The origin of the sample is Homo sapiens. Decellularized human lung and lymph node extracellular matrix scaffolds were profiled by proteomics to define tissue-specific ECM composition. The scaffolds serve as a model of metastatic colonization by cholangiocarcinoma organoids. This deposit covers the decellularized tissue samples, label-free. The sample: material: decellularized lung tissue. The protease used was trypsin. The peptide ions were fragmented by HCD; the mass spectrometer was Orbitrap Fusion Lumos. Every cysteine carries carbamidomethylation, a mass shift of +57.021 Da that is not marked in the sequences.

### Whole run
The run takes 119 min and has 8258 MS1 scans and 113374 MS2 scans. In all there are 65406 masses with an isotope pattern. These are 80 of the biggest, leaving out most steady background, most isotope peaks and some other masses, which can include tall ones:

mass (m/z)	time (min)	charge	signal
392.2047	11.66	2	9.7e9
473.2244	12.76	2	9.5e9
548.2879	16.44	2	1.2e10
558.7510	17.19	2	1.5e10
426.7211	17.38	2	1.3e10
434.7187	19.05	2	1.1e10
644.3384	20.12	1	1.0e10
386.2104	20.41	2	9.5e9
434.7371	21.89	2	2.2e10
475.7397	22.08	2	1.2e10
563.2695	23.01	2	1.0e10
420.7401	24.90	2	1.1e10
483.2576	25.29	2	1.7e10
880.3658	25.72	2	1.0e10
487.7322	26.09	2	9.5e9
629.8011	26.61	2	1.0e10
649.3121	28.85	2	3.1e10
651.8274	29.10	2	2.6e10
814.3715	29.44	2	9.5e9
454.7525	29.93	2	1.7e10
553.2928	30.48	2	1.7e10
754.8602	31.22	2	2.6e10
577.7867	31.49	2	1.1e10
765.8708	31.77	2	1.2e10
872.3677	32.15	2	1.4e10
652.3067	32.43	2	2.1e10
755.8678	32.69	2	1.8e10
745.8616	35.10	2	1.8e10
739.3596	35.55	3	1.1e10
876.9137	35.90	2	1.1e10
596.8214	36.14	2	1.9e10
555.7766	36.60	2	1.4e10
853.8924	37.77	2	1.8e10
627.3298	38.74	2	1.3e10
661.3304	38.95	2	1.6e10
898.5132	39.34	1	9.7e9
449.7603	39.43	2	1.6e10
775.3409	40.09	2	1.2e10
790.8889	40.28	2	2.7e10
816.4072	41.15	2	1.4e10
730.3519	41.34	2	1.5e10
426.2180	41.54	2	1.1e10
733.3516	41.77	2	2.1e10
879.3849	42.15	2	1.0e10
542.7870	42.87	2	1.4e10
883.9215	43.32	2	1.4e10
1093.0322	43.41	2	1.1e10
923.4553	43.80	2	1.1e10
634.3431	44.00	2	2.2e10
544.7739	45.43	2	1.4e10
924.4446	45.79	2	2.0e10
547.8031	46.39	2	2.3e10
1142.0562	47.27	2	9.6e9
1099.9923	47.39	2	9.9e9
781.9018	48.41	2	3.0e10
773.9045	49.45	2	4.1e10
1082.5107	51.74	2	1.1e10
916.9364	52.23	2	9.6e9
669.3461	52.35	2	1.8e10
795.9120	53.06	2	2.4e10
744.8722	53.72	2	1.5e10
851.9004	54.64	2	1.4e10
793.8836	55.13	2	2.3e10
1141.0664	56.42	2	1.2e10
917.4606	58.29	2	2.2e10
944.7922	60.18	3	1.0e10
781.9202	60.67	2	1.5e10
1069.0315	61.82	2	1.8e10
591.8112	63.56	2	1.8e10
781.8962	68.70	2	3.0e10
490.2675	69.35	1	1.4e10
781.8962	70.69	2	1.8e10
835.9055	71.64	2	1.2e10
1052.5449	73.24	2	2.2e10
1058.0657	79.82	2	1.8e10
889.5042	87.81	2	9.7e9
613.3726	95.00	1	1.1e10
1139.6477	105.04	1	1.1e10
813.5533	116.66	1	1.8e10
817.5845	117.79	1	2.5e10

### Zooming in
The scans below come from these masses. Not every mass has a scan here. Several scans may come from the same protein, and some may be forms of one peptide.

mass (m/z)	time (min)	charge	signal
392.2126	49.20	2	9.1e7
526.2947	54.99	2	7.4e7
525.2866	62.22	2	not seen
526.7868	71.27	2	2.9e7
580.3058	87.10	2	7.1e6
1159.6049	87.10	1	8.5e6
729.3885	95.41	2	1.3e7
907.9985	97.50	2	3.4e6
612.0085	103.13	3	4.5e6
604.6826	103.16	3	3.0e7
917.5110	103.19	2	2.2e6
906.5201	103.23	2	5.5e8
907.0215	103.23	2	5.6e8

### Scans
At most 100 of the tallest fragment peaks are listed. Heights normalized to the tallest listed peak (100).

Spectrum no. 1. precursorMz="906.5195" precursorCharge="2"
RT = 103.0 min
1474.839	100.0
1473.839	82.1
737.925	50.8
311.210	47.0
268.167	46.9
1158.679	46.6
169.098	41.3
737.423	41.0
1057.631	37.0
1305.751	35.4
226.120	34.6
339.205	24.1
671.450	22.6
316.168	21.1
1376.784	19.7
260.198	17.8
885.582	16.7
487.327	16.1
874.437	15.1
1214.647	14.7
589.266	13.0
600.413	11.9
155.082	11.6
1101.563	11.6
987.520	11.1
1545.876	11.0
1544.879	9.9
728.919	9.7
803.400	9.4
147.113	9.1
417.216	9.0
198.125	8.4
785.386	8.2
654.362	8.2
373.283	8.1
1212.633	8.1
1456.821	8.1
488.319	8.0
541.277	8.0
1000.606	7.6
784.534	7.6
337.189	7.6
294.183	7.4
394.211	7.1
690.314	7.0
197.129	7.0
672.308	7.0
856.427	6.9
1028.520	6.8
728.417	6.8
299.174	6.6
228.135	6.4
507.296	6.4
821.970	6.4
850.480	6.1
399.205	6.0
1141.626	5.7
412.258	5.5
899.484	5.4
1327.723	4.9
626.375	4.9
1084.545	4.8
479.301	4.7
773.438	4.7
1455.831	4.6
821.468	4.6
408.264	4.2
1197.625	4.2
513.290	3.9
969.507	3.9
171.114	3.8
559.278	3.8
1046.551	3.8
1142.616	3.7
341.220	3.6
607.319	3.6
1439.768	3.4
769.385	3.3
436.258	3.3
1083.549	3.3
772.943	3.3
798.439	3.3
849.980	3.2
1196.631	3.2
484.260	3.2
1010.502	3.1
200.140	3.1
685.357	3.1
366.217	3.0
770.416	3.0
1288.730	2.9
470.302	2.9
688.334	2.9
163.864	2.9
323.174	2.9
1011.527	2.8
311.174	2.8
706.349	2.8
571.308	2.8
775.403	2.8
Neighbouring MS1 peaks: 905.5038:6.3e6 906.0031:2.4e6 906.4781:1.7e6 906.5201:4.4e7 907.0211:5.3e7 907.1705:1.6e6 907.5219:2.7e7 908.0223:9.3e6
Labelled peaks:
* 147.11 = y1 +K
* 260.20 = y2 +I
* 373.28 = y3 +I
* 487.33 = y4 +N
* 600.41 = y5 +L
* 671.45 = y6 +A
* 784.53 = y7 +I
* 885.58 = y8 +T
* 1000.61 = y9 +D
* 1057.63 = y10 +G
* 1158.68 = y11 +T
* 1305.75 = y12 +F
* 1376.78 = y13 +A
* 1473.84 = y14 +P
* 737.42 = y14++
* 1544.88 = y15 +A
* 772.94 = y15++
* 821.47 = y16++ +P
* 849.98 = y17++ +G
* 171.11 = b2 +IG
* 268.17 = b3 +P
* 339.21 = b4 +A
* 436.26 = b5 +P
* 507.30 = b6 +A
* 654.36 = b7 +F
* 1028.52 = b11
* 1212.63 = b13 +IA
* 1439.77 = b15 +LN
* 470.30 = y4-NH3
* 1288.73 = y12-NH3
* 1455.83 = y14-H2O
* 1456.82 = y14-NH3
* 728.42 = y14-H2O++
* 1010.50 = b11-H2O
* 311.21 = a4
* 408.26 = a5
* 479.30 = a6
* 155.08 = int GP
* 169.10 = int PA
* 200.14 = int LN-CO
* 226.12 = int GPA
* 228.14 = int LN
* 299.17 = int ALN
* 316.17 = int PAF
* 323.17 = int GPAP
* 337.19 = int PAPA
* 341.22 = int LNI
* 412.26 = int IALN
* 417.22 = int PAFT
* 484.26 = int PAPAF
* 589.27 = int PAFTGD
* 728.92 = y14-H2O++ 13C
* 737.93 = y14++ 13C
* 773.44 = y15++ 13C
* 821.97 = y16++ 13C
* 850.48 = y17++ 13C
* 1474.84 = y14 13C
* 1545.88 = y15 13C
Matches:
- IGPAPAFTGDTIALNIIK [confident, 99%]

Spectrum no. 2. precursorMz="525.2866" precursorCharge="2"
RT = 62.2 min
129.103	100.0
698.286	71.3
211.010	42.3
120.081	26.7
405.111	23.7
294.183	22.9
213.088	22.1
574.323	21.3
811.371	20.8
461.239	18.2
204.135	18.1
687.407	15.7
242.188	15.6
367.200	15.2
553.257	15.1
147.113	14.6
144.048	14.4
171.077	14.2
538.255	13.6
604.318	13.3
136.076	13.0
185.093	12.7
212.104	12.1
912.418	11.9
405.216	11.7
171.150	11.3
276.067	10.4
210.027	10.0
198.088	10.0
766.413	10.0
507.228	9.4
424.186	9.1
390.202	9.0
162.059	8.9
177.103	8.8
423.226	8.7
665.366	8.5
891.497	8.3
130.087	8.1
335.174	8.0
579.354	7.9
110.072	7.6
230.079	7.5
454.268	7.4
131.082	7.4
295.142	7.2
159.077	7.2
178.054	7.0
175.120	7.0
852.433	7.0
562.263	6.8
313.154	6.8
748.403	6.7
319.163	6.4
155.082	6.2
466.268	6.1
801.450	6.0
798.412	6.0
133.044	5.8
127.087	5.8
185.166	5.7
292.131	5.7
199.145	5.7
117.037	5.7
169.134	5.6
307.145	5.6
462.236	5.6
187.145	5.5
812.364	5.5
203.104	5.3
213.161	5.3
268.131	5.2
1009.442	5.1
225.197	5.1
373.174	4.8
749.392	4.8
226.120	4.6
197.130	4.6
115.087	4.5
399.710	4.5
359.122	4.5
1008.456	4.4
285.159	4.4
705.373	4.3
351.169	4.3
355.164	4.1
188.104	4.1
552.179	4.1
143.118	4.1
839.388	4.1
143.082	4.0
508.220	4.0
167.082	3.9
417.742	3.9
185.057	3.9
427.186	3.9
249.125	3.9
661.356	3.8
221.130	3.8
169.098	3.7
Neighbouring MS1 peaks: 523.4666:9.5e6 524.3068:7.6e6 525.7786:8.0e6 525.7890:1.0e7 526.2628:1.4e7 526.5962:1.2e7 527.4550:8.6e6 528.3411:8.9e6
Labelled peaks:
* 147.11 = y1 +K
* 204.14 = y2 +G
* 319.16 = y3 +D
* 390.20 = y4 +A
* 461.24 = y5 +A
* 574.32 = y6 +L
* 687.41 = y7 +L
* 417.74 = y8++ +F
* 891.50 = y9 +G
* 159.08 = b2 +AS
* 129.10 = y1-H2O
* 130.09 = y1-NH3
* 373.17 = y4-NH3
* 198.09 = b3-H2O
* 131.08 = a2
* 188.10 = a3
* 120.08 = imm(F)
Matches:
- ASGFLLAADGK [confident, 99%]

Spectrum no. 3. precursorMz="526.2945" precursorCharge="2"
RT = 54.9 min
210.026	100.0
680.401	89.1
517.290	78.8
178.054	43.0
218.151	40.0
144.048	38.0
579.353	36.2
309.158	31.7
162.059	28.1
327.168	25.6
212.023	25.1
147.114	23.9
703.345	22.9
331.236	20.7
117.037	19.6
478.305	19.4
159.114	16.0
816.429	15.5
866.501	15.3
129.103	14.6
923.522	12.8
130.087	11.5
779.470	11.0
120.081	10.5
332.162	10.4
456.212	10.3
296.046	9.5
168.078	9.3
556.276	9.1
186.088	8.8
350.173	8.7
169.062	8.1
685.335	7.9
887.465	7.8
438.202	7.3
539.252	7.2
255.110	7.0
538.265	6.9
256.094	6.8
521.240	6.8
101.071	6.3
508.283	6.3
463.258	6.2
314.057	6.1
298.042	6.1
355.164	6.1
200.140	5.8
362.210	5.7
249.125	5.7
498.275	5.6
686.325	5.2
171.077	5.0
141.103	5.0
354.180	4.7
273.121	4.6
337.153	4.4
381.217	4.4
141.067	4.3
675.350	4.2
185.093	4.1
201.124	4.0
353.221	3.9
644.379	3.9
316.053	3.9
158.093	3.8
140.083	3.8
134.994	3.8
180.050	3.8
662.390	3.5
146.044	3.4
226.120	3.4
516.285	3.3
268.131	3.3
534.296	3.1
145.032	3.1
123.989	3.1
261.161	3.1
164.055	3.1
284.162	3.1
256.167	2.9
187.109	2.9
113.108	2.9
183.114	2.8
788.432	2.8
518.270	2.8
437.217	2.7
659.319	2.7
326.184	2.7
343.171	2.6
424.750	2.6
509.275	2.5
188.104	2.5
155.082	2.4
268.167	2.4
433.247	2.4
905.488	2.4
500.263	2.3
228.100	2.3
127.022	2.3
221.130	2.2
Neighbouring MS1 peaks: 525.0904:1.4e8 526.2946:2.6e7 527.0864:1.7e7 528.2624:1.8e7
Labelled peaks:
* 147.11 = y1 +K
* 218.15 = y2 +A
* 331.24 = y3 +L
* 478.31 = y4 +F
* 579.35 = y5 +T
* 680.40 = y6 +T
* 779.47 = y7 +V
* 866.50 = y8 +S
* 923.52 = y9 +G
* 186.09 = b2 +QG
* 273.12 = b3 +S
* 129.10 = y1-H2O
* 130.09 = y1-NH3
* 200.14 = y2-H2O
* 201.12 = y2-NH3
* 662.39 = y6-H2O
* 424.75 = y8-H2O++
* 168.08 = b2-H2O
* 169.06 = b2-NH3
* 255.11 = b3-H2O
* 256.09 = b3-NH3
* 354.18 = b4-H2O
* 355.16 = b4-NH3
* 456.21 = b5-NH3
* 556.28 = b6-H2O
* 703.35 = b7-H2O
* 816.43 = b8-H2O
* 887.47 = b9-H2O
* 101.07 = a1
* 158.09 = a2
* 517.29 = prec-H2O++
* 159.11 = int SV-CO
* 187.11 = int SV
* 221.13 = int TF-CO
* 249.13 = int TF
* 261.16 = int FL
* 332.16 = int TTF-H2O
* 350.17 = int TTF
* 362.21 = int TFL
* 433.25 = int TFLA
* 463.26 = int TTFL
* 120.08 = imm(F)
Matches:
- QGSVTTFLAK [confident, 99%]

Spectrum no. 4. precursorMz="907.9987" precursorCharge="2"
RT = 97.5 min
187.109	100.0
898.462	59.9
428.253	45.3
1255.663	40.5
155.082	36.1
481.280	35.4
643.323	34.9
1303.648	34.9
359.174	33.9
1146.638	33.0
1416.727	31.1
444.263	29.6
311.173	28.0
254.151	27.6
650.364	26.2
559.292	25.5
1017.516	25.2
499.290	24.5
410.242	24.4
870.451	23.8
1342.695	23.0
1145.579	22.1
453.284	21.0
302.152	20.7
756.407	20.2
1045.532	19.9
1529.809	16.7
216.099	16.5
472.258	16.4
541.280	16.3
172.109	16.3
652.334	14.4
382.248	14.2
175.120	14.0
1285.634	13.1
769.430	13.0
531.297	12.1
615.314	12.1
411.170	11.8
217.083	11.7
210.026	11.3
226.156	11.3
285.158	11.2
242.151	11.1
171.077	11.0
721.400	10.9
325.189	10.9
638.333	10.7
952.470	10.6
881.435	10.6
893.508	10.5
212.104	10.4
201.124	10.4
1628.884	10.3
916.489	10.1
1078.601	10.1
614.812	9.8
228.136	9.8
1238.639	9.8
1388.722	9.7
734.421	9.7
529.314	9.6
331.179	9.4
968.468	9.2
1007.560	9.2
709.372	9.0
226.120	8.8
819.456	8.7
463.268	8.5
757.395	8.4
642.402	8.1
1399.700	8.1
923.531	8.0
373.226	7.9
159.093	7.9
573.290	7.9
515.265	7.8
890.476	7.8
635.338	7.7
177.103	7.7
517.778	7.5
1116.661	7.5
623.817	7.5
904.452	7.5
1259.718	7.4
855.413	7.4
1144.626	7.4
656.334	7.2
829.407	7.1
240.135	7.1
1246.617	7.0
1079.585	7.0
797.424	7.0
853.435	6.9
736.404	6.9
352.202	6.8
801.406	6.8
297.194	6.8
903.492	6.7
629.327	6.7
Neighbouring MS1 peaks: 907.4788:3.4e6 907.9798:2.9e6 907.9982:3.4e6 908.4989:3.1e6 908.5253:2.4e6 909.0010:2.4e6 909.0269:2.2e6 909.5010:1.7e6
Labelled peaks:
* 187.11 = y2 +PA
* 352.20 = b3 +ITH
* 515.27 = b4 +Y
* 643.32 = b5 +Q
* 756.41 = b6 +L
* 870.45 = b7 +N
* 1017.52 = b8 +F
* 1145.58 = b9 +Q
* 573.29 = b9++
* 1246.62 = b10 +T
* 623.82 = b10++
* 1303.65 = b11 +G
* 652.33 = b11++
* 1416.73 = b12 +L
* 1529.81 = b13 +L
* 1628.88 = b14 +V
* 853.44 = b7-NH3
* 614.81 = b10-H2O++
* 1285.63 = b11-H2O
* 1399.70 = b12-NH3
* 615.31 = b10-H2O++ 13C
Matches:
- ITHYQLNFQTGLLVPA [confident, 99%]

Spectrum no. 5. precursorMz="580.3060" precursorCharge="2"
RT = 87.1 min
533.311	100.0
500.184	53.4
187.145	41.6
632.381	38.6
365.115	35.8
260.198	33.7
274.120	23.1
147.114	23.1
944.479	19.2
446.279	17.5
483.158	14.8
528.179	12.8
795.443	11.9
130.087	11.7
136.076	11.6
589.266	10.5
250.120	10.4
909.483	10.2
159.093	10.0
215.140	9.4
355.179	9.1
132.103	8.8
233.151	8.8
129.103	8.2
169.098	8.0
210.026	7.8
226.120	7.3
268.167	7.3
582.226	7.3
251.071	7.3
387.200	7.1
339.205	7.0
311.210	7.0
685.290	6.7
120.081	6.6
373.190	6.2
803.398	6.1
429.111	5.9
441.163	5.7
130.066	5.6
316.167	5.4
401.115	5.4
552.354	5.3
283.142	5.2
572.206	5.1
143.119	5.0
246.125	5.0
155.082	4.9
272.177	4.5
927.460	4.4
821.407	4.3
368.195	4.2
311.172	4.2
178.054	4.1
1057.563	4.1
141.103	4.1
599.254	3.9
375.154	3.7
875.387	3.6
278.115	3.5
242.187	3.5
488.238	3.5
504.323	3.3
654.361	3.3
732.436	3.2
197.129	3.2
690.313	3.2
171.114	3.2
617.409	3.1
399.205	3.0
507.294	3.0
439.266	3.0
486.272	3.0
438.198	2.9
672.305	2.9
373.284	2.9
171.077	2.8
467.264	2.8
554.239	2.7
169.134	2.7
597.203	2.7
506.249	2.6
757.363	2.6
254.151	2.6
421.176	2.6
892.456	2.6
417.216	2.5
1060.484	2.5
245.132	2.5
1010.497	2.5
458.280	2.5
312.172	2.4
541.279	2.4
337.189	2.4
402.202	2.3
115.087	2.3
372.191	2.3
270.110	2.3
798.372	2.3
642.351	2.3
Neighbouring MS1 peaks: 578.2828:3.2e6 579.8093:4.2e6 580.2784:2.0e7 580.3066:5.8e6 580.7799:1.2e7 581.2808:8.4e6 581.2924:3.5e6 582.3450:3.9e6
Against scan 1, the neutral mass is about 652.43 Da lighter. Shared peaks include that scan's b2, b3, b4, b6 and b7. Moved by the same mass: that scan's y7 to 132.10 (y1 here), y8 to 233.15 (y2 here), y11 to 506.25 (y5 here), y14 to 821.41 (y8 here).
Labelled peaks:
* 132.10 = y1 +I
* 233.15 = y2 +T
* 506.25 = y5 +TGD
* 821.41 = y8 +PAF
* 171.11 = b2 +IG
* 268.17 = b3 +P
* 339.21 = b4 +A
* 507.29 = b6 +PA
* 654.36 = b7 +F
* 927.46 = b10 +TGD
* 215.14 = y2-H2O
* 488.24 = y5-H2O
* 803.40 = y8-H2O
* 1010.50 = b11-H2O
* 143.12 = a2
* 311.21 = a4
* 120.08 = imm(F)
Matches:
- IGPAPAFTGDTI [fairly confident, 90%]

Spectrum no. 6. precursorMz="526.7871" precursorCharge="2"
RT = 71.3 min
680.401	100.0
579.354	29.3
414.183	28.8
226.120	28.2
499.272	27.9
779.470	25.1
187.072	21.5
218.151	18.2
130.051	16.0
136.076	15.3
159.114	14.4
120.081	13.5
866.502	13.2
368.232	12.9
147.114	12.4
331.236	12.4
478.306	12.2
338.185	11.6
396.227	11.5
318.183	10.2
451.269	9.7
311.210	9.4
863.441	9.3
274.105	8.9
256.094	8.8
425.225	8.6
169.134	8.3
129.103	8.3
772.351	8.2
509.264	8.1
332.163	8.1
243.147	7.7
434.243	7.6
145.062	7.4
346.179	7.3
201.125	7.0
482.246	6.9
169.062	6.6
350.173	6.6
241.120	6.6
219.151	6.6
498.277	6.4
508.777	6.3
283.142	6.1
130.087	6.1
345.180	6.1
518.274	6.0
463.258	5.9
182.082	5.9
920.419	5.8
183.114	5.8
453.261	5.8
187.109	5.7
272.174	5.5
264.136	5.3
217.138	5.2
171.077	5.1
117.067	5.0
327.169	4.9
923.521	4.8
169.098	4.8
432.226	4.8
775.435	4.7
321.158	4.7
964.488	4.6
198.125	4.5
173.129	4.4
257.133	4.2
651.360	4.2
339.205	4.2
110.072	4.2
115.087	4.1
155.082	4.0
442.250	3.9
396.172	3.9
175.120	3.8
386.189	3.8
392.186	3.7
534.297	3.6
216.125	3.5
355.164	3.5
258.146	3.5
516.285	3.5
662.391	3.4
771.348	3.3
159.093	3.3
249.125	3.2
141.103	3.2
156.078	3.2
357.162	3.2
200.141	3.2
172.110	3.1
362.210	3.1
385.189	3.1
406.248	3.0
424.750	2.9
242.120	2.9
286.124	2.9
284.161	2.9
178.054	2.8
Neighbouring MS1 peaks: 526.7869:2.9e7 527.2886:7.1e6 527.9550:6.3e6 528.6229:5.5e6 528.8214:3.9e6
Against scan 3, the neutral mass is about 0.99 Da heavier. Shared peaks include that scan's y2, y3, y4, y5, y6, y7, y8 and y9. Shifted by that mass: scan 3's b2 to 187.07, b3 to 274.11.
Labelled peaks:
* 147.11 = y1 +K
* 218.15 = y2 +A
* 331.24 = y3 +L
* 478.31 = y4 +F
* 579.35 = y5 +T
* 680.40 = y6 +T
* 779.47 = y7 +V
* 866.50 = y8 +S
* 923.52 = y9 +G
* 187.07 = b2 +Q(+0.98)G
* 274.11 = b3 +S
* 129.10 = y1-H2O
* 130.09 = y1-NH3
* 200.14 = y2-H2O
* 201.13 = y2-NH3
* 662.39 = y6-H2O
* 424.75 = y8-H2O++
* 453.26 = y9-H2O++
* 169.06 = b2-H2O
* 256.09 = b3-H2O
* 355.16 = b4-H2O
* 518.27 = prec-NH3++
* 332.16 = int TTF-H2O
* 345.18 = int GSVT
* 350.17 = int TTF
* 362.21 = int TFL
* 463.26 = int TTFL
* 120.08 = imm(F)
Matches:
- Q(+0.98)GSVTTFLAK [confident, 99%]

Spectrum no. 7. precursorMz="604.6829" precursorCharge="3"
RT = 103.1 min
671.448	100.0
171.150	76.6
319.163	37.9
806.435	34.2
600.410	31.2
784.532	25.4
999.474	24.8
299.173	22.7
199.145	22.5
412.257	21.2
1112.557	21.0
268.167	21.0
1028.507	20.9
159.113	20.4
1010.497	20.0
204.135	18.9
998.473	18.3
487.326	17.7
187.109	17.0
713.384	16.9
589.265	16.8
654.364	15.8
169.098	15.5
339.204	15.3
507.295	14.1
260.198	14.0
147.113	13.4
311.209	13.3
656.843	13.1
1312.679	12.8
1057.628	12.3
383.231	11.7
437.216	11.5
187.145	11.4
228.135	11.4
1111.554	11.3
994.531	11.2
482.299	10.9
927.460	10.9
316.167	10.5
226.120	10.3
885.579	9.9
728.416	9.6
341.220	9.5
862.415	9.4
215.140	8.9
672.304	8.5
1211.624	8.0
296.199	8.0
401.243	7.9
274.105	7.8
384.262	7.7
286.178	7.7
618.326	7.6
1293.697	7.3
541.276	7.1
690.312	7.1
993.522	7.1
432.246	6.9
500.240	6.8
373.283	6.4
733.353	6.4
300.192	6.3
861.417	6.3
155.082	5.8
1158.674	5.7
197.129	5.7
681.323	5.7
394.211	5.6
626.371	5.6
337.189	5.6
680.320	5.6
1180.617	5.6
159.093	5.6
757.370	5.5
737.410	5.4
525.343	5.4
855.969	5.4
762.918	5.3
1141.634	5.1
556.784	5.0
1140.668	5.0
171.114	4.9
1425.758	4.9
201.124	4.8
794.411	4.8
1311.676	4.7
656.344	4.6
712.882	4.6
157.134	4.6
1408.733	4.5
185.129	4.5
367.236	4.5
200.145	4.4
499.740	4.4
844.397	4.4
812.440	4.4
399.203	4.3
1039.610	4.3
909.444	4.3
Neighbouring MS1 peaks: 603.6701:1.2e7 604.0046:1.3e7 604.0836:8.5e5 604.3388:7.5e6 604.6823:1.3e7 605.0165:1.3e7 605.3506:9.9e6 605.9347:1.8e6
The same neutral mass as scan 1, in a different charge state and at about the same time. Recurring here: scan 1's y3, y4, y5, y6, y7, y8, y10 and y11.
Labelled peaks:
* 147.11 = y1 +K
* 260.20 = y2 +I
* 373.28 = y3 +I
* 187.15 = y3++
* 487.33 = y4 +N
* 600.41 = y5 +L
* 671.45 = y6 +A
* 784.53 = y7 +I
* 885.58 = y8 +T
* 1057.63 = y10 +GD
* 1158.67 = y11 +T
* 171.11 = b2 +IG
* 268.17 = b3 +P
* 339.20 = b4 +A
* 507.30 = b6 +PA
* 654.36 = b7 +F
* 812.44 = b9 +TG
* 927.46 = b10 +D
* 1028.51 = b11 +T
* 1039.61 = y10-H2O
* 1140.67 = y11-H2O
* 728.42 = y14-H2O++
* 909.44 = b10-H2O
* 1010.50 = b11-H2O
* 311.21 = a4
* 626.37 = a7
* 226.12 = int GPA
* 274.11 = int TGD
* 286.18 = int TIA
* 299.17 = int ALN
* 316.17 = int PAF
* 337.19 = int PAPA
* 341.22 = int LNI
* 412.26 = int IALN
* 589.27 = int PAFTGD
Matches:
- IGPAPAFTGDTIALNIIK [confident, 99%]

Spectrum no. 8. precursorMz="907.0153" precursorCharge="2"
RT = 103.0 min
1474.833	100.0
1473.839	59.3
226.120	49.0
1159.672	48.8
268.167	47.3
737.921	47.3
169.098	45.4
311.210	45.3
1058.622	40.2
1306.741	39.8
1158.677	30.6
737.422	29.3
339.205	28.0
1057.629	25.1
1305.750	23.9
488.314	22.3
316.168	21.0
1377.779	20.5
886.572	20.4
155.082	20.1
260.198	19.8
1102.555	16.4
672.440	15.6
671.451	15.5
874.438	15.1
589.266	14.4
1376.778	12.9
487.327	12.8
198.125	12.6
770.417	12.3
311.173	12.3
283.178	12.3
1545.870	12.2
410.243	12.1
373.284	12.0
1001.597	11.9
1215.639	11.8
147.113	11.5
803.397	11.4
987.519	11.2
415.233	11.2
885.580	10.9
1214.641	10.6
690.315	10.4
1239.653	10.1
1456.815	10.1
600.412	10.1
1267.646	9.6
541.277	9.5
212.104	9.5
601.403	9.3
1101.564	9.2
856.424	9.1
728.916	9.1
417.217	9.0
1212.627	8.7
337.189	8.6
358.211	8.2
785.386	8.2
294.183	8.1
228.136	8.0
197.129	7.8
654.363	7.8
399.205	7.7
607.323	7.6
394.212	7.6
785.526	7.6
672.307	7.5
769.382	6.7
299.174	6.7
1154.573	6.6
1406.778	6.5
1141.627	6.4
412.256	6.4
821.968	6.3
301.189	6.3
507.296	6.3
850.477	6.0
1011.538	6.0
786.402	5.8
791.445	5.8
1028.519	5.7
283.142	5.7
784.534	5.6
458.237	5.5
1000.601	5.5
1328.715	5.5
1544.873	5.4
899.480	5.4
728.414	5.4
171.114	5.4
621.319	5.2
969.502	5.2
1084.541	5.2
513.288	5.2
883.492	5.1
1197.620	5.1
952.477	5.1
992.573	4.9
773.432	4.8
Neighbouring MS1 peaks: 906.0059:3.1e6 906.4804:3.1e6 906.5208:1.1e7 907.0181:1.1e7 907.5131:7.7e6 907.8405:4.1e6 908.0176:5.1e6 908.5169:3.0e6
Relative to scan 7, this peptide measures about 0.99 Da heavier. Shared peaks include that scan's b3, b4, b6, b7, b11, y1, y2 and y3. Shifted by that mass: that scan's y4 to 488.31, y5 to 601.40, y6 to 672.44, y7 to 785.53, y8 to 886.57.
Labelled peaks:
* 147.11 = y1 +K
* 260.20 = y2 +I
* 373.28 = y3 +I
* 488.31 = y4 +N(+0.98)
* 601.40 = y5 +L
* 672.44 = y6 +A
* 785.53 = y7 +I
* 886.57 = y8 +T
* 1001.60 = y9 +D
* 1058.62 = y10 +G
* 1159.67 = y11 +T
* 1306.74 = y12 +F
* 1377.78 = y13 +A
* 1474.83 = y14 +P
* 737.92 = y14++
* 1545.87 = y15 +A
* 773.43 = y15++
* 821.97 = y16++ +P
* 850.48 = y17++ +G
* 171.11 = b2 +IG
* 268.17 = b3 +P
* 339.21 = b4 +A
* 507.30 = b6 +PA
* 654.36 = b7 +F
* 1028.52 = b11
* 1212.63 = b13 +IA
* 1456.82 = y14-H2O
* 728.92 = y14-H2O++
* 311.21 = a4
* 155.08 = int GP
* 169.10 = int PA
* 226.12 = int GPA
* 316.17 = int PAF
* 337.19 = int PAPA
* 417.22 = int PAFT
* 589.27 = int PAFTGD
Matches:
- IGPAPAFTGDTIALN(+0.98)IIK [fairly confident, 95%]

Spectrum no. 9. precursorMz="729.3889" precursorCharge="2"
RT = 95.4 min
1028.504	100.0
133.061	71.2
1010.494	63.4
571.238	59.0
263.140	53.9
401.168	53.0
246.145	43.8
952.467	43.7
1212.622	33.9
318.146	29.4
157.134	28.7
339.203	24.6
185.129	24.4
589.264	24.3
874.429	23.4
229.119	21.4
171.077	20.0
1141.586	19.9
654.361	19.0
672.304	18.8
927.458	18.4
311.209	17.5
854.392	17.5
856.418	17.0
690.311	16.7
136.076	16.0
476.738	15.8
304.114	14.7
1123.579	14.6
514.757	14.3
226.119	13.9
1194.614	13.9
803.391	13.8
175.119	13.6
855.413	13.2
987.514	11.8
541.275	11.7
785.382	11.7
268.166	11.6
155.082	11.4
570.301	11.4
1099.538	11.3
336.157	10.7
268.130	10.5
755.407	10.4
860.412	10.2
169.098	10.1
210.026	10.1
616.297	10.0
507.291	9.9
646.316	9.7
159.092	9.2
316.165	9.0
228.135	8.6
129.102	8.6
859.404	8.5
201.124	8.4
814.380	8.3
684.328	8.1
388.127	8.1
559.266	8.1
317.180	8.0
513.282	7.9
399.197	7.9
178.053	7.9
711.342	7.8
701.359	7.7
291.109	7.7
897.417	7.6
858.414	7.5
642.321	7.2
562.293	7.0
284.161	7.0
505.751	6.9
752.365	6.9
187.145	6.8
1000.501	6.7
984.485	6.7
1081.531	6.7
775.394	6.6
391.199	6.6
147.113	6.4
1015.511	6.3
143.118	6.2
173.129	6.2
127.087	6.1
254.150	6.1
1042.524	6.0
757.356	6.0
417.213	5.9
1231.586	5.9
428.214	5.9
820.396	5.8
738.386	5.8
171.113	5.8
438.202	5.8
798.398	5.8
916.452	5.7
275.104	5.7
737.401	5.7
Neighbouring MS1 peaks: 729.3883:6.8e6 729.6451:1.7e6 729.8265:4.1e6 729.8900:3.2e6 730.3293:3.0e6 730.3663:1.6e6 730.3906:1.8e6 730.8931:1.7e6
Against scan 5, the neutral mass is about 298.17 Da heavier. Shared peaks include scan 5's b2, b3, b4, b6, b7 and b10.
Labelled peaks:
* 133.06 = y1 +N
* 246.15 = y2 +L
* 317.18 = y3 +A
* 171.11 = b2 +IG
* 268.17 = b3 +P
* 339.20 = b4 +A
* 507.29 = b6 +PA
* 654.36 = b7 +F
* 755.41 = b8 +T
* 927.46 = b10 +GD
* 1028.50 = b11 +T
* 1141.59 = b12 +I
* 1212.62 = b13 +A
* 228.14 = y2-H2O
* 229.12 = y2-NH3
* 737.40 = b8-H2O
* 1010.49 = b11-H2O
* 1123.58 = b12-H2O
* 1194.61 = b13-H2O
* 143.12 = a2
* 311.21 = a4
* 226.12 = int GPA
* 316.17 = int PAF
* 417.21 = int PAFT
* 589.26 = int PAFTGD
Matches:
- IGPAPAFTGDTIALN [confident, 99%]

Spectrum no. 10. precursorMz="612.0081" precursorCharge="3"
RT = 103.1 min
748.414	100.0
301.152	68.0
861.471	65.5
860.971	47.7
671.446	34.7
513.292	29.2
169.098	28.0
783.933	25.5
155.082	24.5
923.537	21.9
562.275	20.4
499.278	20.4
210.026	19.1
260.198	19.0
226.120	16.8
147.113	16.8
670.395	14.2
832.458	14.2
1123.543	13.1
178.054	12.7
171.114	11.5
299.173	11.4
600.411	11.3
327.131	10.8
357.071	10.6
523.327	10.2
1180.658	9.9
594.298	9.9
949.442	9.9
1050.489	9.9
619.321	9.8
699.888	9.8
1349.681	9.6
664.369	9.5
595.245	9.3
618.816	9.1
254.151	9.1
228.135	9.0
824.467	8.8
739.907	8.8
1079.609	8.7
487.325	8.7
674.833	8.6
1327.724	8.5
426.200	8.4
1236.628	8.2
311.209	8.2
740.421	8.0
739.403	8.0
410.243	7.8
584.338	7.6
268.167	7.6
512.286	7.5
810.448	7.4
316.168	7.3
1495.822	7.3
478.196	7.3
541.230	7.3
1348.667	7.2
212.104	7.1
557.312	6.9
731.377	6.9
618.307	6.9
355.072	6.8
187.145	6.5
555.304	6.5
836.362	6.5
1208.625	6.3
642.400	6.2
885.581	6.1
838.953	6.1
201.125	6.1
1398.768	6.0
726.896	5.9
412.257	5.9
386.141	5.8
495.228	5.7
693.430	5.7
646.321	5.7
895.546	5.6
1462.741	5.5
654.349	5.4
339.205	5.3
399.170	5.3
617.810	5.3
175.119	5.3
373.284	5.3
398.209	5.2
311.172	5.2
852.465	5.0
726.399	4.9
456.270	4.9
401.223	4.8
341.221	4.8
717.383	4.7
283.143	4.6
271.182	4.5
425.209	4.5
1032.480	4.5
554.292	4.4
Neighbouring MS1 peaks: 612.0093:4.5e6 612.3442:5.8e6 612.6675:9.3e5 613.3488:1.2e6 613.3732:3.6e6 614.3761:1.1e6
Relative to scan 7, the neutral mass is about 21.98 Da heavier. Recurring here: that scan's y1, y2, y3, y3++, y4, y5, y6 and y8. Moved by the same mass: that scan's b10 to 949.44, b11 to 1050.49, y10 to 1079.61, y11 to 1180.66.
Labelled peaks:
* 147.11 = y1 +K
* 260.20 = y2 +I
* 373.28 = y3 +I
* 187.15 = y3++
* 487.33 = y4 +N
* 600.41 = y5 +L
* 671.45 = y6 +A
* 885.58 = y8 +TI
* 1079.61 = y10 +GD(+21.98)
* 1180.66 = y11 +T
* 1327.72 = y12 +F
* 664.37 = y12++
* 1398.77 = y13 +A
* 699.89 = y13++
* 1495.82 = y14 +P
* 748.41 = y14++
* 783.93 = y15++ +A
* 832.46 = y16++ +P
* 860.97 = y17++ +G
* 171.11 = b2 +IG
* 268.17 = b3 +P
* 339.21 = b4 +A
* 949.44 = b10
* 1050.49 = b11 +T
* 739.40 = y14-H2O++
* 739.91 = y14-NH3++
* 1032.48 = b11-H2O
* 311.21 = a4
* 226.12 = int GPA
* 299.17 = int ALN
* 316.17 = int PAF
* 341.22 = int LNI
* 412.26 = int IALN
* 861.47 = y17++ 13C
Matches:
- IGPAPAFTGDTIALNIIK with a sodium ion in place of a proton (+21.982 Da); the site is not settled [fairly confident, 90%]

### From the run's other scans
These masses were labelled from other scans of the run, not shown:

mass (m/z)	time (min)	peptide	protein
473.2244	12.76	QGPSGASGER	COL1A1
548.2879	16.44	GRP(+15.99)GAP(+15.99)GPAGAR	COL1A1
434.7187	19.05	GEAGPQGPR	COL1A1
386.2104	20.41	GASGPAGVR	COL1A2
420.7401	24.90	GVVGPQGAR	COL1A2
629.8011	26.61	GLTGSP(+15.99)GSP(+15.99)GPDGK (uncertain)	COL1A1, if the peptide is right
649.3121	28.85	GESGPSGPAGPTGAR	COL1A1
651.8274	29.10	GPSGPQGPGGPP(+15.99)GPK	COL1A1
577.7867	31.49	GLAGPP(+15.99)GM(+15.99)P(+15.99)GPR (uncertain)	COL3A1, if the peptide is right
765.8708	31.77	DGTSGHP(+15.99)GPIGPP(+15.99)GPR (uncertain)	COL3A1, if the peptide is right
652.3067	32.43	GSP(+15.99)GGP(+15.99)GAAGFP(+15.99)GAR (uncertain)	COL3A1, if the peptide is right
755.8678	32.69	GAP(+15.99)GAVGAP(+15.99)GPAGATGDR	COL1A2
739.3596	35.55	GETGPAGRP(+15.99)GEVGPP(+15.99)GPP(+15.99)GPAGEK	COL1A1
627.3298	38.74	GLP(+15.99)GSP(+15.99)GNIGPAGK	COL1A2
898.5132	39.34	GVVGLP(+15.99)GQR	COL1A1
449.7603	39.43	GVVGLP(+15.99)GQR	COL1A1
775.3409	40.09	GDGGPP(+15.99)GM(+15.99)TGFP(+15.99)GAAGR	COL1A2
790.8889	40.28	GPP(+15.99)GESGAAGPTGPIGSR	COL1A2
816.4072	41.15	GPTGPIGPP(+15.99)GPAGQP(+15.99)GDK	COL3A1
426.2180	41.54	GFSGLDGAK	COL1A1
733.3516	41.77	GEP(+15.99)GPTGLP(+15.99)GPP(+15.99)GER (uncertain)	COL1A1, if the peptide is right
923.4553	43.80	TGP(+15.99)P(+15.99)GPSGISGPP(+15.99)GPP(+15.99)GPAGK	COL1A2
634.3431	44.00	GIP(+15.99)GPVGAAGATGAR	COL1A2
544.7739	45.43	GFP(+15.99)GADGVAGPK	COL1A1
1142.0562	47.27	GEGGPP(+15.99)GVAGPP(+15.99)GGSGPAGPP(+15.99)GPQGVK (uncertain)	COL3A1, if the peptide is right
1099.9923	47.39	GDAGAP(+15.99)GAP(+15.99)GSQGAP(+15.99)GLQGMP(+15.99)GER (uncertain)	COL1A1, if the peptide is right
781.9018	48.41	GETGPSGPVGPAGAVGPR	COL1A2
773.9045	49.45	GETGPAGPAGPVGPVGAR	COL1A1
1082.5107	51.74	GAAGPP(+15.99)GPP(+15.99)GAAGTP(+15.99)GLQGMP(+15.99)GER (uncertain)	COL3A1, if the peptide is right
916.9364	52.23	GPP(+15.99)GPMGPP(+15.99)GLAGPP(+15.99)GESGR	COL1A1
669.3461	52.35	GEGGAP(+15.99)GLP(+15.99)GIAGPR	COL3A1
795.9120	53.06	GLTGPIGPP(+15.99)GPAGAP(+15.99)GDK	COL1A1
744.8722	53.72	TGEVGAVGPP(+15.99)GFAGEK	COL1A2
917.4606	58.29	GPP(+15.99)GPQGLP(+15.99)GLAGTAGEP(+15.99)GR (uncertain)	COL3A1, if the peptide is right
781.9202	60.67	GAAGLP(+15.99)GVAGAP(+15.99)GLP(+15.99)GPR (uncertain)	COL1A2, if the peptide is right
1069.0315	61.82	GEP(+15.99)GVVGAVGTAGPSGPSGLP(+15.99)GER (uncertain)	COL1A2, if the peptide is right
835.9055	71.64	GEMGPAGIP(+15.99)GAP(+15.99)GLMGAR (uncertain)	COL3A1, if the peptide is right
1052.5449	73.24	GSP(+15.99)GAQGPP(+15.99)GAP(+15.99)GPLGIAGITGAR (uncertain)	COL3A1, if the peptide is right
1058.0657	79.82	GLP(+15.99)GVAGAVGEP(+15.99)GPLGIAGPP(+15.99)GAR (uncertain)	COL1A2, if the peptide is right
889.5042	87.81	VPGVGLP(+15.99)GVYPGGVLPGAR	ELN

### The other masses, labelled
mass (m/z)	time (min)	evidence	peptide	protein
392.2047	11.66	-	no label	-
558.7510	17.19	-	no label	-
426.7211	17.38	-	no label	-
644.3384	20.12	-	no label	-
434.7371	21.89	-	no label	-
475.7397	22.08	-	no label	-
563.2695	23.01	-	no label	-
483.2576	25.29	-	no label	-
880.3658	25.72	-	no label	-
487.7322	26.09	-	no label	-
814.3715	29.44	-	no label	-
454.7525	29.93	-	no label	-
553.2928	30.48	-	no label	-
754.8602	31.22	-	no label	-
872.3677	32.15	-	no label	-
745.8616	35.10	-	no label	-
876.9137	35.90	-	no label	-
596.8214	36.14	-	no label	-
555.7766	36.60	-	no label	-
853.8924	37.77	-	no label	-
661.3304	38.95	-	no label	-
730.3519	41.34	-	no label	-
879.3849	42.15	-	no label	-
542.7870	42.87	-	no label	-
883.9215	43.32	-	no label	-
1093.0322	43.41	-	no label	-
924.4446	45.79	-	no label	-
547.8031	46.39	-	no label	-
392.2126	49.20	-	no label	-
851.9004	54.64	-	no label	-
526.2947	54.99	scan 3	QGSVTTFLAK	FBLN2
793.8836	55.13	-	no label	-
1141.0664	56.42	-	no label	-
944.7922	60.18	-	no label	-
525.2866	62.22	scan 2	ASGFLLAADGK	FBLN2
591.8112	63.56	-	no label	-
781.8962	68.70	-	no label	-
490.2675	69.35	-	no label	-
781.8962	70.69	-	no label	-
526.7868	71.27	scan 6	Q(+0.98)GSVTTFLAK	FBLN2
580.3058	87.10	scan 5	IGPAPAFTGDTI	FBLN2
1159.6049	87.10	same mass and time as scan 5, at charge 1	IGPAPAFTGDTI	FBLN2
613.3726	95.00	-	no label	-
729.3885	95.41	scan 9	IGPAPAFTGDTIALN	FBLN2
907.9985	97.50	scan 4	ITHYQLNFQTGLLVPA	FBLN2
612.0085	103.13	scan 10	IGPAPAFTGDTIALNIIK, carrying a sodium ion in place of a proton (+21.982 Da) at an undetermined site	FBLN2
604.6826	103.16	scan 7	IGPAPAFTGDTIALNIIK	FBLN2
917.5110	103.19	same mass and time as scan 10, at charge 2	IGPAPAFTGDTIALNIIK with a sodium ion in place of a proton (+21.982 Da) (unlocalised)	FBLN2
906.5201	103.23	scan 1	IGPAPAFTGDTIALNIIK	FBLN2
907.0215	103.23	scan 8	IGPAPAFTGDTIALN(+0.98)IIK	FBLN2
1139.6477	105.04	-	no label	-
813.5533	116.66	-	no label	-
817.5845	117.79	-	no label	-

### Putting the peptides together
- Scans 1, 2, 3, 4, 5, 6, 7, 8, 9 and 10: 6 peptides of Fibulin-2 (FBLN2, P98095). These scans cover residues 929-939, 1086-1101, 1106-1123 and 1165-1174 of its 1184 residues.